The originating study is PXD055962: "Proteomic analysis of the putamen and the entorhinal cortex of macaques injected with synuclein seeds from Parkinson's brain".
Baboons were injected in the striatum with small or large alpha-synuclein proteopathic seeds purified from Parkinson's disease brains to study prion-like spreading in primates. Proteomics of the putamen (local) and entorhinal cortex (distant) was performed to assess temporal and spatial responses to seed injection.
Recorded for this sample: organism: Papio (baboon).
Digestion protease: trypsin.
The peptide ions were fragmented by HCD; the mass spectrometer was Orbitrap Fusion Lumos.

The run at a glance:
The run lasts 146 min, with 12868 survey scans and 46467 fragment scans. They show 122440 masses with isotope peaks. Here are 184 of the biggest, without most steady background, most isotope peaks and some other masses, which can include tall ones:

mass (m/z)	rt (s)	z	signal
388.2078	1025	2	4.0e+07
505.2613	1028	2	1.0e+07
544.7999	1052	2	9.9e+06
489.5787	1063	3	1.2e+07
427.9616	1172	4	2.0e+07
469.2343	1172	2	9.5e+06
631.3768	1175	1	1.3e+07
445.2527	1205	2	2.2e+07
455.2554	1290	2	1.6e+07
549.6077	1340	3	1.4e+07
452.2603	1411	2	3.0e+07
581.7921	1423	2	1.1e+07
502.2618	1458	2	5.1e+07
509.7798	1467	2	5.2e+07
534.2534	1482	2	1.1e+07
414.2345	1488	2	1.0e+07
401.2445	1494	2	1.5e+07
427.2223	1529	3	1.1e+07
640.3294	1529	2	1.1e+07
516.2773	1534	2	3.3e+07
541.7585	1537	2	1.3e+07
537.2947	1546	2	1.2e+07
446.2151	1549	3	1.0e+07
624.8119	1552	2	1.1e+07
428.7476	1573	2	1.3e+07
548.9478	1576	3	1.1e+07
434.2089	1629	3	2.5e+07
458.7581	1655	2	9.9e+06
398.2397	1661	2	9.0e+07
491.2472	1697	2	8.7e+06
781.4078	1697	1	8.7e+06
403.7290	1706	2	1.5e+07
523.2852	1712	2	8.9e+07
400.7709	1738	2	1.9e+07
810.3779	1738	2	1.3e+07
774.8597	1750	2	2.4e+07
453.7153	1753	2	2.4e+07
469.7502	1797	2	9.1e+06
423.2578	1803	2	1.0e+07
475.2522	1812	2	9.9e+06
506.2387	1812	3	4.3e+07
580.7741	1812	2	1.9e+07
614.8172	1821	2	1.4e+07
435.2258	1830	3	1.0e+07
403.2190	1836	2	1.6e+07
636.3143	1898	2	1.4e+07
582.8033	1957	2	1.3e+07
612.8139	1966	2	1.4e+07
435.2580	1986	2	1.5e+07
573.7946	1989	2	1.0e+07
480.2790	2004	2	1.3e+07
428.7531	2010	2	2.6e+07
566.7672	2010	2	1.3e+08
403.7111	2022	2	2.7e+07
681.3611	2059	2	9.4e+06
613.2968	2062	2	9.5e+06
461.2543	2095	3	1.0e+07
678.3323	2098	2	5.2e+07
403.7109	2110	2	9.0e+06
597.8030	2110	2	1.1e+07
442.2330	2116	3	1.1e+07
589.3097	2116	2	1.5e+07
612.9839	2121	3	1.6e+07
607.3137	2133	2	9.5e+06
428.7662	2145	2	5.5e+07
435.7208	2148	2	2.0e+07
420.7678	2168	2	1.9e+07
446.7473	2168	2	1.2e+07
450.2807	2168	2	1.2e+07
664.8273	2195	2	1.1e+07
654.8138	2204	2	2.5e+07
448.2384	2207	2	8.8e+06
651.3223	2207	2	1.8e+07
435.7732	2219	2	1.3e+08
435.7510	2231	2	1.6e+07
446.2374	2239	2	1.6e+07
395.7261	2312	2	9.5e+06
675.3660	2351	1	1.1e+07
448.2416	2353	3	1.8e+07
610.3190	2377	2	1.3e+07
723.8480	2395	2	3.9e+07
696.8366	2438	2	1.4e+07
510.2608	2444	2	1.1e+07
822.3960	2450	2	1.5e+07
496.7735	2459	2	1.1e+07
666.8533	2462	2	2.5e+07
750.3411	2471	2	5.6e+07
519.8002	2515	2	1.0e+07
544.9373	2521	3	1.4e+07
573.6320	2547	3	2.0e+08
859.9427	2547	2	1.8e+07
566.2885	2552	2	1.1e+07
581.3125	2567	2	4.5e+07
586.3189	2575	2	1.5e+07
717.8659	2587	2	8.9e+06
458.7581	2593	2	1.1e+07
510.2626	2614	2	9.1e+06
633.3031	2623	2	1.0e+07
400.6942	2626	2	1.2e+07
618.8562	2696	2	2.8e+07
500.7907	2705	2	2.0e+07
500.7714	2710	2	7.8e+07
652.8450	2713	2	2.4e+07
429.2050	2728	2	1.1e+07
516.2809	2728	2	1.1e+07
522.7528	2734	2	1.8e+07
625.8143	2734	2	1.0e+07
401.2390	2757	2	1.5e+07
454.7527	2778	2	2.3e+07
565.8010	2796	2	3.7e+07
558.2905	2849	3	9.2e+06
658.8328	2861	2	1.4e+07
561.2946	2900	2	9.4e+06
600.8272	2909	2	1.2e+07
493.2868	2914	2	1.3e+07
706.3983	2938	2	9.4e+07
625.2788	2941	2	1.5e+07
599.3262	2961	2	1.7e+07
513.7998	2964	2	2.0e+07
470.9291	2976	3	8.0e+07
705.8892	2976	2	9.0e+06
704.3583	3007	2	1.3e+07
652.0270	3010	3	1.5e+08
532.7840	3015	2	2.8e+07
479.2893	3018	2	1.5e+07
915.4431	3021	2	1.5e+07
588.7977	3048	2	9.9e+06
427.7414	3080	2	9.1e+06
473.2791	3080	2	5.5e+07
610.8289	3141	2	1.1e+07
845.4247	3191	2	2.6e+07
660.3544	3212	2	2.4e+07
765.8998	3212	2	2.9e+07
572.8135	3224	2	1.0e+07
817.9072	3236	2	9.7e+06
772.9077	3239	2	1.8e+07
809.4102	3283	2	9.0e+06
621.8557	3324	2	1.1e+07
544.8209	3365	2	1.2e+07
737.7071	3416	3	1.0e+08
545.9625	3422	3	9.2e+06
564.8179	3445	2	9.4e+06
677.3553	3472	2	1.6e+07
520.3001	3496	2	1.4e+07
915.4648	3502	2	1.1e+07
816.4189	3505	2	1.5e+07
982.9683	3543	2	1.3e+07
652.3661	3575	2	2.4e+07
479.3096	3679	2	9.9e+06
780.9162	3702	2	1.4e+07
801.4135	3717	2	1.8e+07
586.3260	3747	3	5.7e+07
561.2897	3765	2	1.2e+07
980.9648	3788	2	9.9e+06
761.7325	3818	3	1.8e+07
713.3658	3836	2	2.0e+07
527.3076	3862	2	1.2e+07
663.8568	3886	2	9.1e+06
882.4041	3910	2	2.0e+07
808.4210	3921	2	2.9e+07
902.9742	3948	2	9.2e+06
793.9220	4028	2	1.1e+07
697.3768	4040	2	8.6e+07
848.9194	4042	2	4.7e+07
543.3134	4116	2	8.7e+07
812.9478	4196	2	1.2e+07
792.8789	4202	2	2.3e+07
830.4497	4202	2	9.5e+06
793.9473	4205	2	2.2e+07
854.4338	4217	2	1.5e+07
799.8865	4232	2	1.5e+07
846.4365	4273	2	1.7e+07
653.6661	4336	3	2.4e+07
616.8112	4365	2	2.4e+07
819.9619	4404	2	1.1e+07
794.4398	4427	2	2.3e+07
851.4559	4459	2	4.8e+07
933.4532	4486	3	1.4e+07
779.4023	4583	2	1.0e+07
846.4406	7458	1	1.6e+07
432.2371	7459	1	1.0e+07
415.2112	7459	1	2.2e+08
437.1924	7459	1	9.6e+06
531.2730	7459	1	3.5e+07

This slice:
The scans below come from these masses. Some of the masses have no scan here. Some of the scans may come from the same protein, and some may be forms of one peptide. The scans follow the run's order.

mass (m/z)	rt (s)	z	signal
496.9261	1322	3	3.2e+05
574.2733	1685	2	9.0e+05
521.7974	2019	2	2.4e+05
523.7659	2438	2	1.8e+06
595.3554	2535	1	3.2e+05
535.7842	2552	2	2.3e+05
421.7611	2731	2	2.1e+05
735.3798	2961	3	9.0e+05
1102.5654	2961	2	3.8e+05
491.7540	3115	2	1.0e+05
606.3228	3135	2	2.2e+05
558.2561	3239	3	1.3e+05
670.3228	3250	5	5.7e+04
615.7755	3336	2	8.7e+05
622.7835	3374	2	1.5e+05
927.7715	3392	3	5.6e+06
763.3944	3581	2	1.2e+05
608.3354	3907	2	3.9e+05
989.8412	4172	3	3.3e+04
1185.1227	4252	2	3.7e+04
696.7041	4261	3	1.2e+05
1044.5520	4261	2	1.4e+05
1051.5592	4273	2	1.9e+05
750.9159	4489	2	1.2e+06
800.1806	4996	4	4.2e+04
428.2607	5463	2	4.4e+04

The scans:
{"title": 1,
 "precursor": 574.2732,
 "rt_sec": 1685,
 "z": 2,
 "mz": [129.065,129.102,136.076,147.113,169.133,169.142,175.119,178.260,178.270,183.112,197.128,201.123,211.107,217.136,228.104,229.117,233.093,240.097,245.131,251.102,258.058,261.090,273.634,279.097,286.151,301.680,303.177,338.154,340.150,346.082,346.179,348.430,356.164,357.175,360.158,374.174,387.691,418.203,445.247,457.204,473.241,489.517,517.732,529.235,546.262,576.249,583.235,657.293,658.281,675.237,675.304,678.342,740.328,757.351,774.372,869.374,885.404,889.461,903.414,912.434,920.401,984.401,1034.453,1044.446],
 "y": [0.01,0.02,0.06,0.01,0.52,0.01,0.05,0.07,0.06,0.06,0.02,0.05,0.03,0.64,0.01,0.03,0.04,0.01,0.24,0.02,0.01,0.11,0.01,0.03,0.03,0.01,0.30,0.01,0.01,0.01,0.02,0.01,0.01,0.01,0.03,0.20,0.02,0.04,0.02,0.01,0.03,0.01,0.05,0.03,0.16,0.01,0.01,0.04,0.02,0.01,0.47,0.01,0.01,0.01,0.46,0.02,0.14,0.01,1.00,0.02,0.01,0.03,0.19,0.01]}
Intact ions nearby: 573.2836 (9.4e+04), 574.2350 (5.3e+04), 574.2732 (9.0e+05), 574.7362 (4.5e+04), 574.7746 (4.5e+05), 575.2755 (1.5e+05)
Proposed peptide: LMEVEQDQR (0.99)
Matched peaks: [(175.119, "y1"), (201.123, "int(EV-CO)"), (211.107, "int(EV-H2O)"), (217.136, "a2"), (229.117, "int(EV)"), (233.093, "int(ME-CO)"), (245.131, "b2"), (261.090, "int(ME)"), (273.634, "y4++"), (286.151, "y2-NH3"), (303.177, "y2"), (338.154, "y5++"), (346.179, "a3"), (356.164, "b3-H2O"), (357.175, "int(VEQ)"), (360.158, "int(MEV)"), (374.174, "b3"), (387.691, "y6++"), (418.203, "y3"), (445.247, "a4"), (473.241, "b4"), (517.732, "y8++"), (529.235, "y4-NH3"), (546.262, "y4"), (657.293, "y5-H2O"), (658.281, "y5-NH3"), (675.304, "y5"), (757.351, "y6-NH3"), (774.372, "y6"), (885.404, "y7-H2O"), (903.414, "y7"), (1034.453, "y8")]

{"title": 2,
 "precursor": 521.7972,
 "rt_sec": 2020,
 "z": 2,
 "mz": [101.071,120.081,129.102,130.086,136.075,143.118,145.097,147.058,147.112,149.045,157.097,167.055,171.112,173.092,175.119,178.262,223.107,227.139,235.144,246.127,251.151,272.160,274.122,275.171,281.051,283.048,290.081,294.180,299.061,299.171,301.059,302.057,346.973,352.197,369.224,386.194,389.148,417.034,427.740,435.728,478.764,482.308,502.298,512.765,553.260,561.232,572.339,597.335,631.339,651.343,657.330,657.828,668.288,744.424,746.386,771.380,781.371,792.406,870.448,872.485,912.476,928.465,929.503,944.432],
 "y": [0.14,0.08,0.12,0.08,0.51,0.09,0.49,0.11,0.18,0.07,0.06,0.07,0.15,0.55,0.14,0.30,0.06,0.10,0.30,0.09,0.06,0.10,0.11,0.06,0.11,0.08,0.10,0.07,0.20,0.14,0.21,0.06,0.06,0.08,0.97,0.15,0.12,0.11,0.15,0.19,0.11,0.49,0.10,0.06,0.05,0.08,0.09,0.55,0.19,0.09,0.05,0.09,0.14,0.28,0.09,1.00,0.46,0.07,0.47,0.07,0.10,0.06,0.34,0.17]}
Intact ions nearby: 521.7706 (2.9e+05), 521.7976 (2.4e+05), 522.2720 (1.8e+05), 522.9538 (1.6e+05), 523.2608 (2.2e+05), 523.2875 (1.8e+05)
Proposed peptide: LGQLENLQK (0.99)
Matched peaks: [(101.071, "immonium Q"), (129.102, "y1-H2O"), (130.086, "y1-NH3"), (143.118, "a2"), (147.112, "y1"), (171.112, "b2"), (275.171, "y2"), (299.171, "b3"), (427.740, "y7-H2O++"), (502.298, "y4"), (631.339, "y5"), (744.424, "y6"), (872.485, "y7"), (912.476, "y8-NH3"), (929.503, "y8")]

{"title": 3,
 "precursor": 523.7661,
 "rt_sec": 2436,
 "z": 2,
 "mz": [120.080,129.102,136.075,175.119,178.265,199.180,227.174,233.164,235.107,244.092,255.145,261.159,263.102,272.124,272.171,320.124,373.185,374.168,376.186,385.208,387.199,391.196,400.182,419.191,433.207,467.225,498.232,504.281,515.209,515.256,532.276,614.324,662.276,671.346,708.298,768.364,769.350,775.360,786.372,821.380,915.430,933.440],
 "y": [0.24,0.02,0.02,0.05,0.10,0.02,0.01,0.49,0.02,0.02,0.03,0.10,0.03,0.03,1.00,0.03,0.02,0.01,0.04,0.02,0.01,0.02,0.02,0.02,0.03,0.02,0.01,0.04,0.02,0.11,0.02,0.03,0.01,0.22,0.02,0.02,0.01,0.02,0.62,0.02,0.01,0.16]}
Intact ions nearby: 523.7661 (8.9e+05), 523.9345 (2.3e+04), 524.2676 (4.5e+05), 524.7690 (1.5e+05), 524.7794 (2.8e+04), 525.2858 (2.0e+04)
Proposed peptide: LFDGVQDPR (0.99)
Matched peaks: [(120.080, "immonium F"), (175.119, "y1"), (233.164, "a2"), (235.107, "int(FD-CO)"), (244.092, "int(QD)"), (255.145, "y2-NH3"), (261.159, "b2"), (263.102, "int(FD)"), (272.124, "int(DGV)"), (272.171, "y2"), (320.124, "int(FDG)"), (376.186, "b3"), (387.199, "y3"), (400.182, "int(DGVQ)"), (419.191, "int(FDGV)"), (433.207, "b4"), (467.225, "y8++"), (498.232, "y4-NH3"), (504.281, "a5"), (515.256, "y4"), (532.276, "b5"), (614.324, "y5"), (671.346, "y6"), (768.364, "y7-H2O"), (769.350, "y7-NH3"), (775.360, "b7"), (786.372, "y7"), (915.430, "y8-H2O"), (933.440, "y8")]

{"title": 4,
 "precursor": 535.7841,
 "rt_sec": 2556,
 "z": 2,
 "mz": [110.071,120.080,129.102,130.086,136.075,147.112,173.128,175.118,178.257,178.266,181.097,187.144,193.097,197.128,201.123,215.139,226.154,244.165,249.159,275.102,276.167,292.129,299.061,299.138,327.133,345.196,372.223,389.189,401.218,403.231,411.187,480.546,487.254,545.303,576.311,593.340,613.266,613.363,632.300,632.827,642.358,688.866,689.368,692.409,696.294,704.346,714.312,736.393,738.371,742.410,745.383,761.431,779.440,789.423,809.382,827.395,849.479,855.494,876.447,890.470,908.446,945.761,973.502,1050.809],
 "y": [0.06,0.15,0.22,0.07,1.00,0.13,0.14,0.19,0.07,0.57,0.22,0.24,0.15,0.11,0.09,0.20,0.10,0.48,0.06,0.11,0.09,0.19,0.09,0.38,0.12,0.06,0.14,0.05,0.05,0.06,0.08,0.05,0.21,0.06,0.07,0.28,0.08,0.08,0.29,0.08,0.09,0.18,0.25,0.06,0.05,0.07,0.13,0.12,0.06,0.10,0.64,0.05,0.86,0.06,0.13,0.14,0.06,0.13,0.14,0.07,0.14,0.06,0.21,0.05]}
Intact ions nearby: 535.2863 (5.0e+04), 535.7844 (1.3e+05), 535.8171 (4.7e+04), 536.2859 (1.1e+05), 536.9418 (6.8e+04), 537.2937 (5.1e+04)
Proposed peptide: YQSVFTVAR (0.99)
Matched peaks: [(120.080, "immonium F"), (136.075, "immonium Y"), (175.118, "y1"), (275.102, "b2-NH3"), (292.129, "b2"), (576.311, "y5-NH3"), (593.340, "y5"), (692.409, "y6"), (761.431, "y7-H2O"), (779.440, "y7"), (890.470, "y8-NH3")]
Probably co-isolated: YYLNDLDR (2+), giving b2 327.133, y3 403.231, y5 632.300, y6 745.383, y7 908.446

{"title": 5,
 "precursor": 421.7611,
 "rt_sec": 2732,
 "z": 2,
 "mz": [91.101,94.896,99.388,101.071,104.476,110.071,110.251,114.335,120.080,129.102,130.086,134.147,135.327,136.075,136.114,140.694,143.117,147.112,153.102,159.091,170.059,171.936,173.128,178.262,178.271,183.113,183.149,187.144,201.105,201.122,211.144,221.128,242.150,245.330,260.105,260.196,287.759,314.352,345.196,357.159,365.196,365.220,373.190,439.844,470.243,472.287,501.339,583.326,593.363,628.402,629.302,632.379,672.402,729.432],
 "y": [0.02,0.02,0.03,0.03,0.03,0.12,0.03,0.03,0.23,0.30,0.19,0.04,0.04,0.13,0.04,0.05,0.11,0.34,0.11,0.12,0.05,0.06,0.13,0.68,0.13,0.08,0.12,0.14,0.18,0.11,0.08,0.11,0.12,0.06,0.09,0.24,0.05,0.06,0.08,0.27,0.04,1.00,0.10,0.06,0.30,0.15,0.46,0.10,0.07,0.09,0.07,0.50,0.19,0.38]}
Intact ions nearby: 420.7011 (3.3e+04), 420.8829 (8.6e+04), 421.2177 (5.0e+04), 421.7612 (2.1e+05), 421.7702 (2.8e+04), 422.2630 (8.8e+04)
Proposed peptide: LPMGAIIK (0.99)
Matched peaks: [(129.102, "y1-H2O"), (130.086, "y1-NH3"), (147.112, "y1"), (183.149, "a2"), (211.144, "b2"), (242.150, "int(GAI)"), (260.105, "int(MGA)"), (260.196, "y2"), (357.159, "int(PMGA)"), (365.220, "y7++"), (373.190, "int(MGAI)"), (470.243, "b5"), (501.339, "y5"), (583.326, "b6"), (632.379, "y6"), (729.432, "y7")]

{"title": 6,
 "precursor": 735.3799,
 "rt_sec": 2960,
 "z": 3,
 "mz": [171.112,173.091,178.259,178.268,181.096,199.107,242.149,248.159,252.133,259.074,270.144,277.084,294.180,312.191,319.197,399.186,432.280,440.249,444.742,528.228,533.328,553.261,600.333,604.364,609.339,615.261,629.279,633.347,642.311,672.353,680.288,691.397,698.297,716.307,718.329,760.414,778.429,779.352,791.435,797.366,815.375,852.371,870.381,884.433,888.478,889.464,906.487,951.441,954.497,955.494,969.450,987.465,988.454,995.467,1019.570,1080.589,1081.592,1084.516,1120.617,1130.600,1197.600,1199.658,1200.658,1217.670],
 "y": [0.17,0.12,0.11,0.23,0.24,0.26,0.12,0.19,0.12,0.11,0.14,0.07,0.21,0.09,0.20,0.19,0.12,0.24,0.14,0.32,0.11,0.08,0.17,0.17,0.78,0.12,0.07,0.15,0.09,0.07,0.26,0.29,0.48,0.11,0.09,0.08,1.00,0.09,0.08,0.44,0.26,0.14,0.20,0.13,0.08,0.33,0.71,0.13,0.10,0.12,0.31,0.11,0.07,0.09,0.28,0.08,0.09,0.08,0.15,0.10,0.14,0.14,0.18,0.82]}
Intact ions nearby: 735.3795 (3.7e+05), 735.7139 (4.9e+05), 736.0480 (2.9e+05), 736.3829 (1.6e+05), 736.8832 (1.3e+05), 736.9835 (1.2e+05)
Proposed peptide: ATPATEESTVPTIQSSATLATK (0.99)
Matched peaks: [(171.112, "int(TP-CO)"), (173.091, "b2"), (181.096, "int(TP-H2O)"), (199.107, "int(TP)"), (242.149, "a3"), (248.159, "y2"), (252.133, "b3-H2O"), (270.144, "b3"), (294.180, "int(PTI-H2O)"), (312.191, "int(PTI)"), (319.197, "y3"), (399.186, "int(PATE)"), (432.280, "y4"), (440.249, "int(PTIQ)"), (444.742, "y9-H2O++"), (528.228, "int(PATEE)"), (533.328, "y5"), (553.261, "b6-H2O"), (600.333, "y12-H2O++"), (604.364, "y6"), (609.339, "y12++"), (615.261, "int(PATEES)"), (691.397, "y7"), (760.414, "y8-H2O"), (778.429, "y8"), (870.381, "b9-H2O"), (888.478, "y9-H2O"), (889.464, "y9-NH3"), (906.487, "y9"), (969.450, "b10-H2O"), (987.465, "b10"), (1019.570, "y10"), (1084.516, "b11"), (1120.617, "y11"), (1199.658, "y12-H2O"), (1200.658, "y12-H2O M+1"), (1217.670, "y12")]

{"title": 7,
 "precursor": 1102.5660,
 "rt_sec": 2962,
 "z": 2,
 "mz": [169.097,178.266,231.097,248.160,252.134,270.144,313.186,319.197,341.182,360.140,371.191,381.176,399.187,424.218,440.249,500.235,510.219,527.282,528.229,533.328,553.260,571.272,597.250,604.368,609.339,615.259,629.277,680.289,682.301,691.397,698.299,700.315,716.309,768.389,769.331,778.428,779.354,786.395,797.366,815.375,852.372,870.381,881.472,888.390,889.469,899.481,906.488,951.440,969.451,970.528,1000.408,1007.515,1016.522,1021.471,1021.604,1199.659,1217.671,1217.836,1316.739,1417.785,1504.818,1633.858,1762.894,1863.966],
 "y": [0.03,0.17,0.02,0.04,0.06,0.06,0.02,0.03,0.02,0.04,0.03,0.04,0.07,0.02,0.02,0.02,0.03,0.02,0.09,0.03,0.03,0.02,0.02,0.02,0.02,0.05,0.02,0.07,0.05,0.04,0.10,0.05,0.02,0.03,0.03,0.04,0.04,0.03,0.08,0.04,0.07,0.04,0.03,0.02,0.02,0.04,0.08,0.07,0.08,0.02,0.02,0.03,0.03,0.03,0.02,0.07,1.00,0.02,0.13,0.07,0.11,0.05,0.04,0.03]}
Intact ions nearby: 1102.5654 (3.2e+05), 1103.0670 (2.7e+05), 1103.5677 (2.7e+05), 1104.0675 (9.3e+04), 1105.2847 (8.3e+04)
The same neutral mass as scan 6, at another charge and at about the same time. Recurring here: scan 6's y3, y5, y6, y7, y8, y9, y12 and y12++.
Proposed peptide: ATPATEESTVPTIQSSATLATK (0.99)
Matched peaks: [(169.097, "int(PA)"), (231.097, "int(TE)"), (248.160, "y2"), (252.134, "b3-H2O"), (270.144, "b3"), (313.186, "a4"), (319.197, "y3"), (341.182, "b4"), (360.140, "int(TEE)"), (371.191, "int(TPAT)"), (399.187, "int(PATE)"), (424.218, "b5-H2O"), (440.249, "int(PTIQ)"), (527.282, "int(PTIQS)"), (528.229, "int(PATEE)"), (533.328, "y5"), (553.260, "b6-H2O"), (571.272, "b6"), (604.368, "y6"), (609.339, "y12++"), (615.259, "int(PATEES)"), (682.301, "b7-H2O"), (691.397, "y7"), (700.315, "b7"), (769.331, "b8-H2O"), (778.428, "y8"), (870.381, "b9-H2O"), (888.390, "b9"), (889.469, "y9-NH3"), (906.488, "y9"), (969.451, "b10-H2O"), (1007.515, "y20-H2O++"), (1016.522, "y20++"), (1199.659, "y12-H2O"), (1217.671, "y12"), (1316.739, "y13"), (1417.785, "y14"), (1504.818, "y15"), (1633.858, "y16"), (1762.894, "y17"), (1863.966, "y18")]

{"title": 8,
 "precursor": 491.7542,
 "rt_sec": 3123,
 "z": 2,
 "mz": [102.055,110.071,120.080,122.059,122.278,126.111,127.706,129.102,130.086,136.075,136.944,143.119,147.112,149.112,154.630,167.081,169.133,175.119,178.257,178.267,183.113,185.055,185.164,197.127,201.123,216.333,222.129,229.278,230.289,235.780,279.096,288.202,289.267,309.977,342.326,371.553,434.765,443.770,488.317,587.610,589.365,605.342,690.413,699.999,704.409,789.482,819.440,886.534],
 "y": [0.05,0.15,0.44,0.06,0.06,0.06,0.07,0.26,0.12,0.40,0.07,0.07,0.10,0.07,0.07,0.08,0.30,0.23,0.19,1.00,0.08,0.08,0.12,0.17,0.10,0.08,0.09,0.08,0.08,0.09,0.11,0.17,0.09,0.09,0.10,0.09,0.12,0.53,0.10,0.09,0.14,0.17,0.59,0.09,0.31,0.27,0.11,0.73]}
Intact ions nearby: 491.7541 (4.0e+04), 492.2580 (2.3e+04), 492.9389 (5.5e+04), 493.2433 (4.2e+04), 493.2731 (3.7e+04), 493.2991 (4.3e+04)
Proposed peptide: YDVSVMLR (0.99)
Matched peaks: [(136.075, "immonium Y"), (175.119, "y1"), (279.096, "b2"), (288.202, "y2"), (605.342, "y5"), (704.409, "y6"), (819.440, "y7")]

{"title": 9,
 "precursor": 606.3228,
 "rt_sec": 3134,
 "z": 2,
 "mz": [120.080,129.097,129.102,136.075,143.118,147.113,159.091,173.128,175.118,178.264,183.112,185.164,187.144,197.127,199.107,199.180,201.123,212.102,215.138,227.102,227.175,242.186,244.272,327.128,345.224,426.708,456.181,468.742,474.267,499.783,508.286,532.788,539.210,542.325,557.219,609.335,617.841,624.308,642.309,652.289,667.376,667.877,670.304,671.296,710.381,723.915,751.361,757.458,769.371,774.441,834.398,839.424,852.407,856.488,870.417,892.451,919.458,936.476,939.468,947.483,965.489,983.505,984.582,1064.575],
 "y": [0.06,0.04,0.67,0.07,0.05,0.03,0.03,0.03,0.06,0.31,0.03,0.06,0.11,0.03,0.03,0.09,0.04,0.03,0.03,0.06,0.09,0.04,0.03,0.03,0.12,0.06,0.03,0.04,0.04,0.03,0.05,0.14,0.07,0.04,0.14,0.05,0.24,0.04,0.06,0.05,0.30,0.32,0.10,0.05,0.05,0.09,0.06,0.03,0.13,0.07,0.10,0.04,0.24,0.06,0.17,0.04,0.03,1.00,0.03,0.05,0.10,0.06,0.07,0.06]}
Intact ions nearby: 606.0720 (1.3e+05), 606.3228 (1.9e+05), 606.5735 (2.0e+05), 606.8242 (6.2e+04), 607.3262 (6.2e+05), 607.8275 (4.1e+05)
Proposed peptide: no confident match

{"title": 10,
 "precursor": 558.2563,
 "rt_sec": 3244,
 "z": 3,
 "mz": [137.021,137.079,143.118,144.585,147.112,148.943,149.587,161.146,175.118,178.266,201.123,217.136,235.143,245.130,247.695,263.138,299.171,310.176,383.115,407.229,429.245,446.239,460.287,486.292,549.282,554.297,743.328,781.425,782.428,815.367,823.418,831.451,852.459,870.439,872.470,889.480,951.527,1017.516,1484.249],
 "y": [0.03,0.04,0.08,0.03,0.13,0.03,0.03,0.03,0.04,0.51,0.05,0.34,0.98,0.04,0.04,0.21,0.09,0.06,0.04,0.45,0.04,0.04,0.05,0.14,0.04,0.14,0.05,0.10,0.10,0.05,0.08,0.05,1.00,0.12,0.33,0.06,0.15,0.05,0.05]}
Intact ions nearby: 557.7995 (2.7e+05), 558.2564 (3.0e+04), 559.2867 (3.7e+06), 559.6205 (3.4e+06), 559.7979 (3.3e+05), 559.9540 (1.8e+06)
Proposed peptide: unknown
Several fragments fit a peptide of similar m/z: YVANIFPYK (2+), giving y1 147.112, b2 263.138, y2 310.176, y3 407.229, y4 554.297, y6 781.425, y7 852.459, y8 951.527

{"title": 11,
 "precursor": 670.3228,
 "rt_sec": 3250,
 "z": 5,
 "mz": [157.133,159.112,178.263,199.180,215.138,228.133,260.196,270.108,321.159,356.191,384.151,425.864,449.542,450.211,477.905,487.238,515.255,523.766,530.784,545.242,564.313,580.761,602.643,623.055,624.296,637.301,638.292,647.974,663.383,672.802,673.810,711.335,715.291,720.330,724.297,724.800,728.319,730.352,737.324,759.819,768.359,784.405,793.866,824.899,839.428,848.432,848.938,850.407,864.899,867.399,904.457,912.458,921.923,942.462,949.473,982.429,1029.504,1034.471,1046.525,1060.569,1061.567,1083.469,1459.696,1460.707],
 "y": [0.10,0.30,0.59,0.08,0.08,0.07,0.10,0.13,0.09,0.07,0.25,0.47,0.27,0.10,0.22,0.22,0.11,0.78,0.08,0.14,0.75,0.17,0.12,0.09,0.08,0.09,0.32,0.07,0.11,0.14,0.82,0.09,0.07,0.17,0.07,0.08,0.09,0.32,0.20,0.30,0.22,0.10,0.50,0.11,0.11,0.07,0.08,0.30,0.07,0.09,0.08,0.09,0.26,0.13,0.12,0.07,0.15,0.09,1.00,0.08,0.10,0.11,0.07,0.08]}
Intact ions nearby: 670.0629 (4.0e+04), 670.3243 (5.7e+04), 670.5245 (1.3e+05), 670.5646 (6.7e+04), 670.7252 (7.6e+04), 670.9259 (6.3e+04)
Proposed peptide: no confident match

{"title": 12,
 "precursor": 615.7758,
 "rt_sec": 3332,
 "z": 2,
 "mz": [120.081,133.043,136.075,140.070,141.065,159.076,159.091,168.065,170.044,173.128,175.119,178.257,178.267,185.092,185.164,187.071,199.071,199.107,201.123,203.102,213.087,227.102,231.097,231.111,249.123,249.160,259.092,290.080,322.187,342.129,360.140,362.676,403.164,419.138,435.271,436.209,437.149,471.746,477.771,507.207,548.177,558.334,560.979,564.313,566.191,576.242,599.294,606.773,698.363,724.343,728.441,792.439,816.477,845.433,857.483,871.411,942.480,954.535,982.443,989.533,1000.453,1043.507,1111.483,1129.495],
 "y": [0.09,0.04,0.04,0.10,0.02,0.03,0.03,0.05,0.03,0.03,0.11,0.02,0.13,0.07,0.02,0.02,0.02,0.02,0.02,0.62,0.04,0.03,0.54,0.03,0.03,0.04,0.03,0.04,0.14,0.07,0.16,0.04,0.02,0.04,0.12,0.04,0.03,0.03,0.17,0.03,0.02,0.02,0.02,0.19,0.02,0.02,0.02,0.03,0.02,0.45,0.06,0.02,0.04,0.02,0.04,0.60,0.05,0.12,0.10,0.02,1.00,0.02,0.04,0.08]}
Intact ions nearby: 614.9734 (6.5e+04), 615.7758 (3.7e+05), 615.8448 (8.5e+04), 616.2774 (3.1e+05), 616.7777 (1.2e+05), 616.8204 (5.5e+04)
Proposed peptide: TEEFC(cam)EIFR (0.99)
Matched peaks: [(120.081, "immonium F"), (133.043, "immonium C(cam)"), (175.119, "y1"), (203.102, "a2"), (213.087, "b2-H2O"), (231.097, "b2"), (259.092, "int(EE)"), (290.080, "int(C(cam)E)"), (322.187, "y2"), (342.129, "b3-H2O"), (360.140, "b3"), (362.676, "y5++"), (403.164, "int(C(cam)EI)"), (419.138, "int(EFC(cam)-H2O)"), (435.271, "y3"), (436.209, "y6++"), (437.149, "int(EFC(cam))"), (507.207, "b4"), (564.313, "y4"), (566.191, "int(EEFC(cam))"), (606.773, "precursor-H2O++"), (724.343, "y5"), (871.411, "y6"), (982.443, "y7-H2O"), (1000.453, "y7"), (1111.483, "y8-H2O"), (1129.495, "y8")]
Probably co-isolated: LYPEGLAQLAR (2+), giving y5 558.334, y7 728.441, y8 857.483, y9 954.535

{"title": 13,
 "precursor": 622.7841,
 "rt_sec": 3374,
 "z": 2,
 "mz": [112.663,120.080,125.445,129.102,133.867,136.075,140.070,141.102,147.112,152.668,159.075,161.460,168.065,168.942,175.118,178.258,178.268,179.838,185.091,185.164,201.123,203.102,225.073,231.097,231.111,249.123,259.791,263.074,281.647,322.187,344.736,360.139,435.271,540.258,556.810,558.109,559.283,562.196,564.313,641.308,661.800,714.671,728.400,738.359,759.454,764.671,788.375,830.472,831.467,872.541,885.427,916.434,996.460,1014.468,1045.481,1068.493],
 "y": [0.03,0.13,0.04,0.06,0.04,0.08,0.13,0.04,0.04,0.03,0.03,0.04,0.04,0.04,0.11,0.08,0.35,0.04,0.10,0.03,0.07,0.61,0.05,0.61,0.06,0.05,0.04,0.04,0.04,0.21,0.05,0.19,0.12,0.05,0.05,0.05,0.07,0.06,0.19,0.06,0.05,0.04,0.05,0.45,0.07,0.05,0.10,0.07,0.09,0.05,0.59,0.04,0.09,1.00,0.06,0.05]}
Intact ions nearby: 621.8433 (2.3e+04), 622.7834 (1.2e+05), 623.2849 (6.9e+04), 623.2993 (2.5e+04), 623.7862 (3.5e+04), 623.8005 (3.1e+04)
Against scan 12, the neutral mass is about 14.02 Da heavier. Shared peaks include that scan's b2, b3, y1, y2, y3 and y4. Moved by the same mass: scan 12's y5 to 738.359, y6 to 885.427, y7 to 1014.468.
Proposed peptide: TEEFC(pam)EIFR (0.90)
Matched peaks: [(120.080, "immonium F"), (175.118, "y1"), (203.102, "a2"), (231.097, "b2"), (322.187, "y2"), (360.139, "b3"), (435.271, "y3"), (564.313, "y4"), (738.359, "y5"), (885.427, "y6"), (996.460, "y7-H2O"), (1014.468, "y7")]

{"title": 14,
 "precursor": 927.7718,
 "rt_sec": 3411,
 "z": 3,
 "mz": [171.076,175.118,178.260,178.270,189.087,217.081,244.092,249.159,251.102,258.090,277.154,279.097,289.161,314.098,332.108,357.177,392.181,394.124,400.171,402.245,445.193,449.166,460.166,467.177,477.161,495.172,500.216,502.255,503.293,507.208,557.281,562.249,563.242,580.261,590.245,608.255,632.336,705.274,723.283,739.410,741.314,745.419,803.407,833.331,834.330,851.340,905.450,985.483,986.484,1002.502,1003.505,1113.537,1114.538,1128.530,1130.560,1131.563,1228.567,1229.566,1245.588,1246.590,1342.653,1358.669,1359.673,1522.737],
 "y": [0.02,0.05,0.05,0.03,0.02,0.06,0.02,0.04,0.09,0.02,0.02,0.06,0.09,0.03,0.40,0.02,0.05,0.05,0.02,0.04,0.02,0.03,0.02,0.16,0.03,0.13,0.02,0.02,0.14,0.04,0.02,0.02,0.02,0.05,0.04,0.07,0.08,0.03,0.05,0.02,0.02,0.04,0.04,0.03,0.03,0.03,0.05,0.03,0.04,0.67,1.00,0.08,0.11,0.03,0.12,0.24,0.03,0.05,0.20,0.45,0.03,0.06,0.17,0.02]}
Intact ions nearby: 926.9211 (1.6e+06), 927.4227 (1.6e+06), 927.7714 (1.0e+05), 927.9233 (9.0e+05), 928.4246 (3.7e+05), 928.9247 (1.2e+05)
Proposed peptide: not identified
Several fragments fit a peptide of similar m/z: TDDYLDQPC(cam)LETINR (2+), giving y1 175.118, b2 217.081, y2 289.161, b3 332.108, y3 402.245, b4 495.172, y4 503.293, b5 608.255, y5 632.336, b6 723.283, y6 745.419, b7 851.340, y7 905.450, y8 1002.502, y9 1130.560, y10 1245.588, y11 1358.669

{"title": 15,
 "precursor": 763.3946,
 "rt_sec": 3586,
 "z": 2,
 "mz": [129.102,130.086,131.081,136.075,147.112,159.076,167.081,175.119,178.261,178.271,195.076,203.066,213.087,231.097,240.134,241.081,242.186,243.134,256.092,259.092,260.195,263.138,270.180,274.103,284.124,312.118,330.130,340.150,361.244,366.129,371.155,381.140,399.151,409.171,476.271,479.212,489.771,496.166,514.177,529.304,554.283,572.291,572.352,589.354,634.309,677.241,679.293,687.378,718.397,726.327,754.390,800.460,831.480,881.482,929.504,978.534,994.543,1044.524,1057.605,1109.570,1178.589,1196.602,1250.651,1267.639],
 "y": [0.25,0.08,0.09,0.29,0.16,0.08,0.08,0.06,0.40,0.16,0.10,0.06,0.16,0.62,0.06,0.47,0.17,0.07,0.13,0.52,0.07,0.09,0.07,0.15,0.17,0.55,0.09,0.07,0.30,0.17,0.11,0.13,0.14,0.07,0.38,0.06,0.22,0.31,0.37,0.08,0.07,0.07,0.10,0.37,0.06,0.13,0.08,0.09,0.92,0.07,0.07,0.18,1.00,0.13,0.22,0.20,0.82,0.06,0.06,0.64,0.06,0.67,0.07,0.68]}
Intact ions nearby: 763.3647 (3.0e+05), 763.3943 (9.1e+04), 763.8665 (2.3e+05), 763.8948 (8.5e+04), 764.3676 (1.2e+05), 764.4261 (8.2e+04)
Proposed peptide: (pyro)-QEVEKELDVLQGR (0.90)
Matched peaks: [(175.119, "y1"), (213.087, "a2"), (241.081, "b2"), (340.150, "b3"), (529.304, "y9++"), (572.352, "y5"), (687.378, "y6"), (726.327, "b6"), (754.390, "precursor-H2O++"), (800.460, "y7"), (929.504, "y8"), (1057.605, "y9")]
Probably co-isolated: EEASDYLELDTIK (2+), giving y1 147.112, b2 259.092, y2 260.195, b3 330.130, y3 361.244, y4 476.271, y5 589.354, y6 718.397, y7 831.480, y8 994.543, y9 1109.570, y10 1196.602, y11 1267.639

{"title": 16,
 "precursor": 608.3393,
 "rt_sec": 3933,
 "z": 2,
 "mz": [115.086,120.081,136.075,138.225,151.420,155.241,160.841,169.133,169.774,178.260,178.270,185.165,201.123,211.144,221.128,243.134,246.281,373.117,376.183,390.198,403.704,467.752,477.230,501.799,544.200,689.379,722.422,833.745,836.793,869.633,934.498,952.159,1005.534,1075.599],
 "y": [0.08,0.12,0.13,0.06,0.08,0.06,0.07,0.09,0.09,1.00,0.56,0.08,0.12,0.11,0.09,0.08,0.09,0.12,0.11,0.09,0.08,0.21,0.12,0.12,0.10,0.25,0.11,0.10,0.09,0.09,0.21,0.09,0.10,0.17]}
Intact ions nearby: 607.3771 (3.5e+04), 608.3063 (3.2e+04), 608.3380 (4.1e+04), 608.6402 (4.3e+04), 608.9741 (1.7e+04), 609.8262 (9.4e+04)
Proposed peptide: LPAPDFSLSLR (0.90)
Matched peaks: [(120.081, "immonium F"), (211.144, "b2"), (467.752, "y8++"), (722.422, "y6"), (934.498, "y8"), (1005.534, "y9")]

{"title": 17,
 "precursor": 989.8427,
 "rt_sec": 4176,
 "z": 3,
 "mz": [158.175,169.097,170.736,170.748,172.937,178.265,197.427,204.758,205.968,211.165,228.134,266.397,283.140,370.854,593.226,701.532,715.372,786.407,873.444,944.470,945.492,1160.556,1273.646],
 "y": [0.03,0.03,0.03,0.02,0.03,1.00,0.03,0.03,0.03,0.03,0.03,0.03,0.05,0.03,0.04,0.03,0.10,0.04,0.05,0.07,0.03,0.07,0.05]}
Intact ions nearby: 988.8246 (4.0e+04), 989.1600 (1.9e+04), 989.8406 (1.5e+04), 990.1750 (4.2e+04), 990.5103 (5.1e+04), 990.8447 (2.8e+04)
Proposed peptide: VIQAQTAFSANPANPAILSEASAPISQDR (0.60); another sequence or form (0.40)
Matched peaks: [(283.140, "int(ANP)"), (715.372, "y6"), (786.407, "y7"), (873.444, "y8"), (944.470, "y9"), (1160.556, "y11"), (1273.646, "y12")]

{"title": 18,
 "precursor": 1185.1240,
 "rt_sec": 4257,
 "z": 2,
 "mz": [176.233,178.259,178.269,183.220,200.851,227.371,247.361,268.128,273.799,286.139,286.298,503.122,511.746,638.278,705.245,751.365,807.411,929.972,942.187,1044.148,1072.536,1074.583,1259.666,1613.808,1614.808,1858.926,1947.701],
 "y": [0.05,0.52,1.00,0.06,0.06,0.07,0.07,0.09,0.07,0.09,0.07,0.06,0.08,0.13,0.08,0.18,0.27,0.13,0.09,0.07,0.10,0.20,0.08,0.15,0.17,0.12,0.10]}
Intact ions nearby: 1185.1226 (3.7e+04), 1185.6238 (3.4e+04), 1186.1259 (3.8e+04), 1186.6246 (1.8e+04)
Proposed peptide: IIPSTPFPQEGQPLILTC(cam)E(me)SK (0.35); another sequence or form (0.65)
Matched peaks: [(268.128, "int(PST-H2O)"), (286.139, "int(PST)"), (638.278, "y5"), (751.365, "y6"), (807.411, "y14++"), (1074.583, "y9"), (1259.666, "y11"), (1613.808, "y14"), (1614.808, "y14 M+1")]

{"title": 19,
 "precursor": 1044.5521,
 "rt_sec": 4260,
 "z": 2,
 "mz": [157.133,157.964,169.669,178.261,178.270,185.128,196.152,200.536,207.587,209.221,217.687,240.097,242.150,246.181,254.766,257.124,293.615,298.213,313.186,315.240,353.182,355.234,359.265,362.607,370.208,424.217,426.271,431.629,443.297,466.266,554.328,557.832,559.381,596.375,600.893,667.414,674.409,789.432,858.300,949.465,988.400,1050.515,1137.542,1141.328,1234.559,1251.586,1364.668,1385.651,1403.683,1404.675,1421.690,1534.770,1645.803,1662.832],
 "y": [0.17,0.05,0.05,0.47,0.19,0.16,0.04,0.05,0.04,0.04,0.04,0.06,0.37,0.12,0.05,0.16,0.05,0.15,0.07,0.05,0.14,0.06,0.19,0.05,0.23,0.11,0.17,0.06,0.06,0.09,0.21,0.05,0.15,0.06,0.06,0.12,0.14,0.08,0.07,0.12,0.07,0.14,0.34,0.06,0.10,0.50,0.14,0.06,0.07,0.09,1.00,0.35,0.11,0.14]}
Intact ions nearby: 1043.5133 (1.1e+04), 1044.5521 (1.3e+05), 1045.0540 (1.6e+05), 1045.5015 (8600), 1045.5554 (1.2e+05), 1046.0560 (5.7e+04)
Proposed peptide: AILQQLGLNSTC(cam)DDSILVK (0.99)
Matched peaks: [(157.133, "a2"), (185.128, "b2"), (242.150, "int(LQ)"), (246.181, "y2"), (257.124, "int(QQ)"), (298.213, "b3"), (355.234, "int(ILQ)"), (359.265, "y3"), (370.208, "int(LQQ)"), (426.271, "b4"), (554.328, "b5"), (559.381, "y5"), (667.414, "b6"), (674.409, "y6"), (789.432, "y7"), (949.465, "y8"), (1050.515, "y9"), (1137.542, "y10"), (1234.559, "y11-NH3"), (1251.586, "y11"), (1364.668, "y12"), (1403.683, "y13-H2O"), (1404.675, "y13-NH3"), (1421.690, "y13"), (1534.770, "y14"), (1645.803, "y15-NH3"), (1662.832, "y15")]

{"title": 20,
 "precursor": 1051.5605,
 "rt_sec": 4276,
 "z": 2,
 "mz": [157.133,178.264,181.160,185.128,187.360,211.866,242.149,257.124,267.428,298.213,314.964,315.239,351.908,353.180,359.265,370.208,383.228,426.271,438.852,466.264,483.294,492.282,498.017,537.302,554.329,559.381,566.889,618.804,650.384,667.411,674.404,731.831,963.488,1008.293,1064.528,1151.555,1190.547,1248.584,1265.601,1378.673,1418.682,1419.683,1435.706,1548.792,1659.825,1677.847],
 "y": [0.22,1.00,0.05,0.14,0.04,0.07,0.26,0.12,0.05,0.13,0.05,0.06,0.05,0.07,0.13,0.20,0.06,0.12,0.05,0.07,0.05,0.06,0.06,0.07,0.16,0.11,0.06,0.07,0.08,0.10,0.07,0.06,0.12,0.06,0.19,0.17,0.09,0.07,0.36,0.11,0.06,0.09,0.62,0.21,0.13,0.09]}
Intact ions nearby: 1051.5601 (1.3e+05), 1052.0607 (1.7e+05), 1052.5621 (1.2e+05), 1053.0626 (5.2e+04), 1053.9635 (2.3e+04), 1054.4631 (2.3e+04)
Proposed peptide: none found

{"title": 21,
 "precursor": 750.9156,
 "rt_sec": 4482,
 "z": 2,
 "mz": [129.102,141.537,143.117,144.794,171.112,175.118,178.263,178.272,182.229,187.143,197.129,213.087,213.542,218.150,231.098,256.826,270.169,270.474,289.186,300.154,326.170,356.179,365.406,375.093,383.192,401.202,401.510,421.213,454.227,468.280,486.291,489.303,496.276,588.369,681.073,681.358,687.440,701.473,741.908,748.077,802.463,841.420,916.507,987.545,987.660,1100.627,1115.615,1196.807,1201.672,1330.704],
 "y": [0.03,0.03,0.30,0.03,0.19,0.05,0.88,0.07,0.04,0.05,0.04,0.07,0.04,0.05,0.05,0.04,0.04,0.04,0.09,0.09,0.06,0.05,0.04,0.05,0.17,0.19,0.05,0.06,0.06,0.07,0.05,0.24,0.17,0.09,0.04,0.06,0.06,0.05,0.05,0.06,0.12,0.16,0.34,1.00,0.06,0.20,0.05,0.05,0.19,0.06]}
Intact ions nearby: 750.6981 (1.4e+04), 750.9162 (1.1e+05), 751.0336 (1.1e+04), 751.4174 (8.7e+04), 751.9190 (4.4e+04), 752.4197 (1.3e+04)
Proposed peptide: GLETIANDVVSLAAK (0.99)
Matched peaks: [(129.102, "y1-H2O"), (143.117, "a2"), (171.112, "b2"), (213.087, "int(ET-H2O)"), (218.150, "y2"), (231.098, "int(ET)"), (289.186, "y3"), (300.154, "b3"), (383.192, "b4-H2O"), (401.202, "b4"), (489.303, "y5"), (496.276, "b5-H2O"), (588.369, "y6"), (681.358, "b7-H2O"), (687.440, "y7"), (741.908, "precursor-H2O++"), (802.463, "y8"), (916.507, "y9"), (987.545, "y10"), (1100.627, "y11"), (1201.672, "y12")]

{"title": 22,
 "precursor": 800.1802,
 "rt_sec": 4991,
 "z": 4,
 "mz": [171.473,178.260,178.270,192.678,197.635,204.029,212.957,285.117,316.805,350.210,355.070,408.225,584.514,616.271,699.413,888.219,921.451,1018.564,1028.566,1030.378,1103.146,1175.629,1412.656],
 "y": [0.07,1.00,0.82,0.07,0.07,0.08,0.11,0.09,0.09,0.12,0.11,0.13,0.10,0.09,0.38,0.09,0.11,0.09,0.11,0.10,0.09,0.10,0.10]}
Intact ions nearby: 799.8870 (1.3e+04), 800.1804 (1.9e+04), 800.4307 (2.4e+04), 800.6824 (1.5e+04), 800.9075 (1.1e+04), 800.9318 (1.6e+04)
Proposed peptide: AAPAPAAVVPPTGPGM(ox)APVPTGVFTDIPISNIR (0.60); another sequence or form (0.40)
Matched peaks: [(350.210, "y6++"), (408.225, "b5"), (699.413, "y6"), (1028.566, "y9"), (1175.629, "y10")]

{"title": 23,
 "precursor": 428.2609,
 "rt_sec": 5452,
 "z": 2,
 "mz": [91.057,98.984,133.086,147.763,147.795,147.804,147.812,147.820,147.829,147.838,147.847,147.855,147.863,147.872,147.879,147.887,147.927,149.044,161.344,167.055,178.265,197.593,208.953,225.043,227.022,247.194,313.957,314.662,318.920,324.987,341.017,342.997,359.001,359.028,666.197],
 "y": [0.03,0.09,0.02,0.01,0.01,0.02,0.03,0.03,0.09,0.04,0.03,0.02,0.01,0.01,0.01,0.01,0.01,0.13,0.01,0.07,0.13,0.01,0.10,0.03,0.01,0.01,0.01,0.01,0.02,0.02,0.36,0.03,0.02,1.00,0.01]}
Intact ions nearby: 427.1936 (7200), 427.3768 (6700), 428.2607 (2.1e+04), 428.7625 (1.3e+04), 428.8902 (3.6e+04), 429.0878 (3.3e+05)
Proposed peptide: RTVVPQR (0.60); another sequence or form (0.40)
Matched peaks: -

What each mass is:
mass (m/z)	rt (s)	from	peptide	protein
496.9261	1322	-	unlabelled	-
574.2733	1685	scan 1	LMEVEQDQR	CAMKV
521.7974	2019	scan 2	LGQLENLQK	DMAC2L
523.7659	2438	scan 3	LFDGVQDPR	PGRMC1
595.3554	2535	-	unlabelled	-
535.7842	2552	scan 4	YQSVFTVAR	C1QC
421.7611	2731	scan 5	LPMGAIIK	MAOA
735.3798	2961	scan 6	ATPATEESTVPTIQSSATLATK	CAMKV
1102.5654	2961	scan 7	ATPATEESTVPTIQSSATLATK	CAMKV
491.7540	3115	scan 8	YDVSVMLR	SCN2B
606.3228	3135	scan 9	unlabelled	-
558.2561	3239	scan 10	unlabelled	-
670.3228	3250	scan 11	unlabelled	-
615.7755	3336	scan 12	TEEFC(cam)EIFR	CAMKV
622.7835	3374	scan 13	TEEFC(pam)EIFR	CAMKV
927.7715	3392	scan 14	unlabelled	-
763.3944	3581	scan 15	(pyro)-QEVEKELDVLQGR	NPTXR
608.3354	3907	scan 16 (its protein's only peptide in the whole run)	LPAPDFSLSLR	INPP5K (rests on one peptide)
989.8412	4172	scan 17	VIQAQTAFSANPANPAILSEASAPISQDR (uncertain)	SDCBP, if the peptide is right
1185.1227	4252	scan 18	IIPSTPFPQEGQPLILTC(cam)E(me)SK (only a guess)	CADM2, if the peptide is right
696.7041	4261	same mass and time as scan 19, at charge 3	AILQQLGLNSTC(cam)DDSILVK	HK1
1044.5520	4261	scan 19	AILQQLGLNSTC(cam)DDSILVK	HK1
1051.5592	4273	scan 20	unlabelled	-
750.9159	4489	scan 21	GLETIANDVVSLAAK	DLAT
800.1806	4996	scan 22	AAPAPAAVVPPTGPGM(ox)APVPTGVFTDIPISNIR (uncertain)	DLAT, if the peptide is right
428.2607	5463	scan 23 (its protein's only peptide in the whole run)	RTVVPQR (uncertain)	NHSL2, if the peptide is right (rests on one peptide)

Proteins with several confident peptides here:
- Scans 1, 6, 7, 12 and 13: 3 peptides of CaM kinase-like vesicle-associated protein (CAMKV, A0A096NBQ4, Papio anubis). These scans cover residues 32-40, 266-274 and 403-424 of its 470 residues.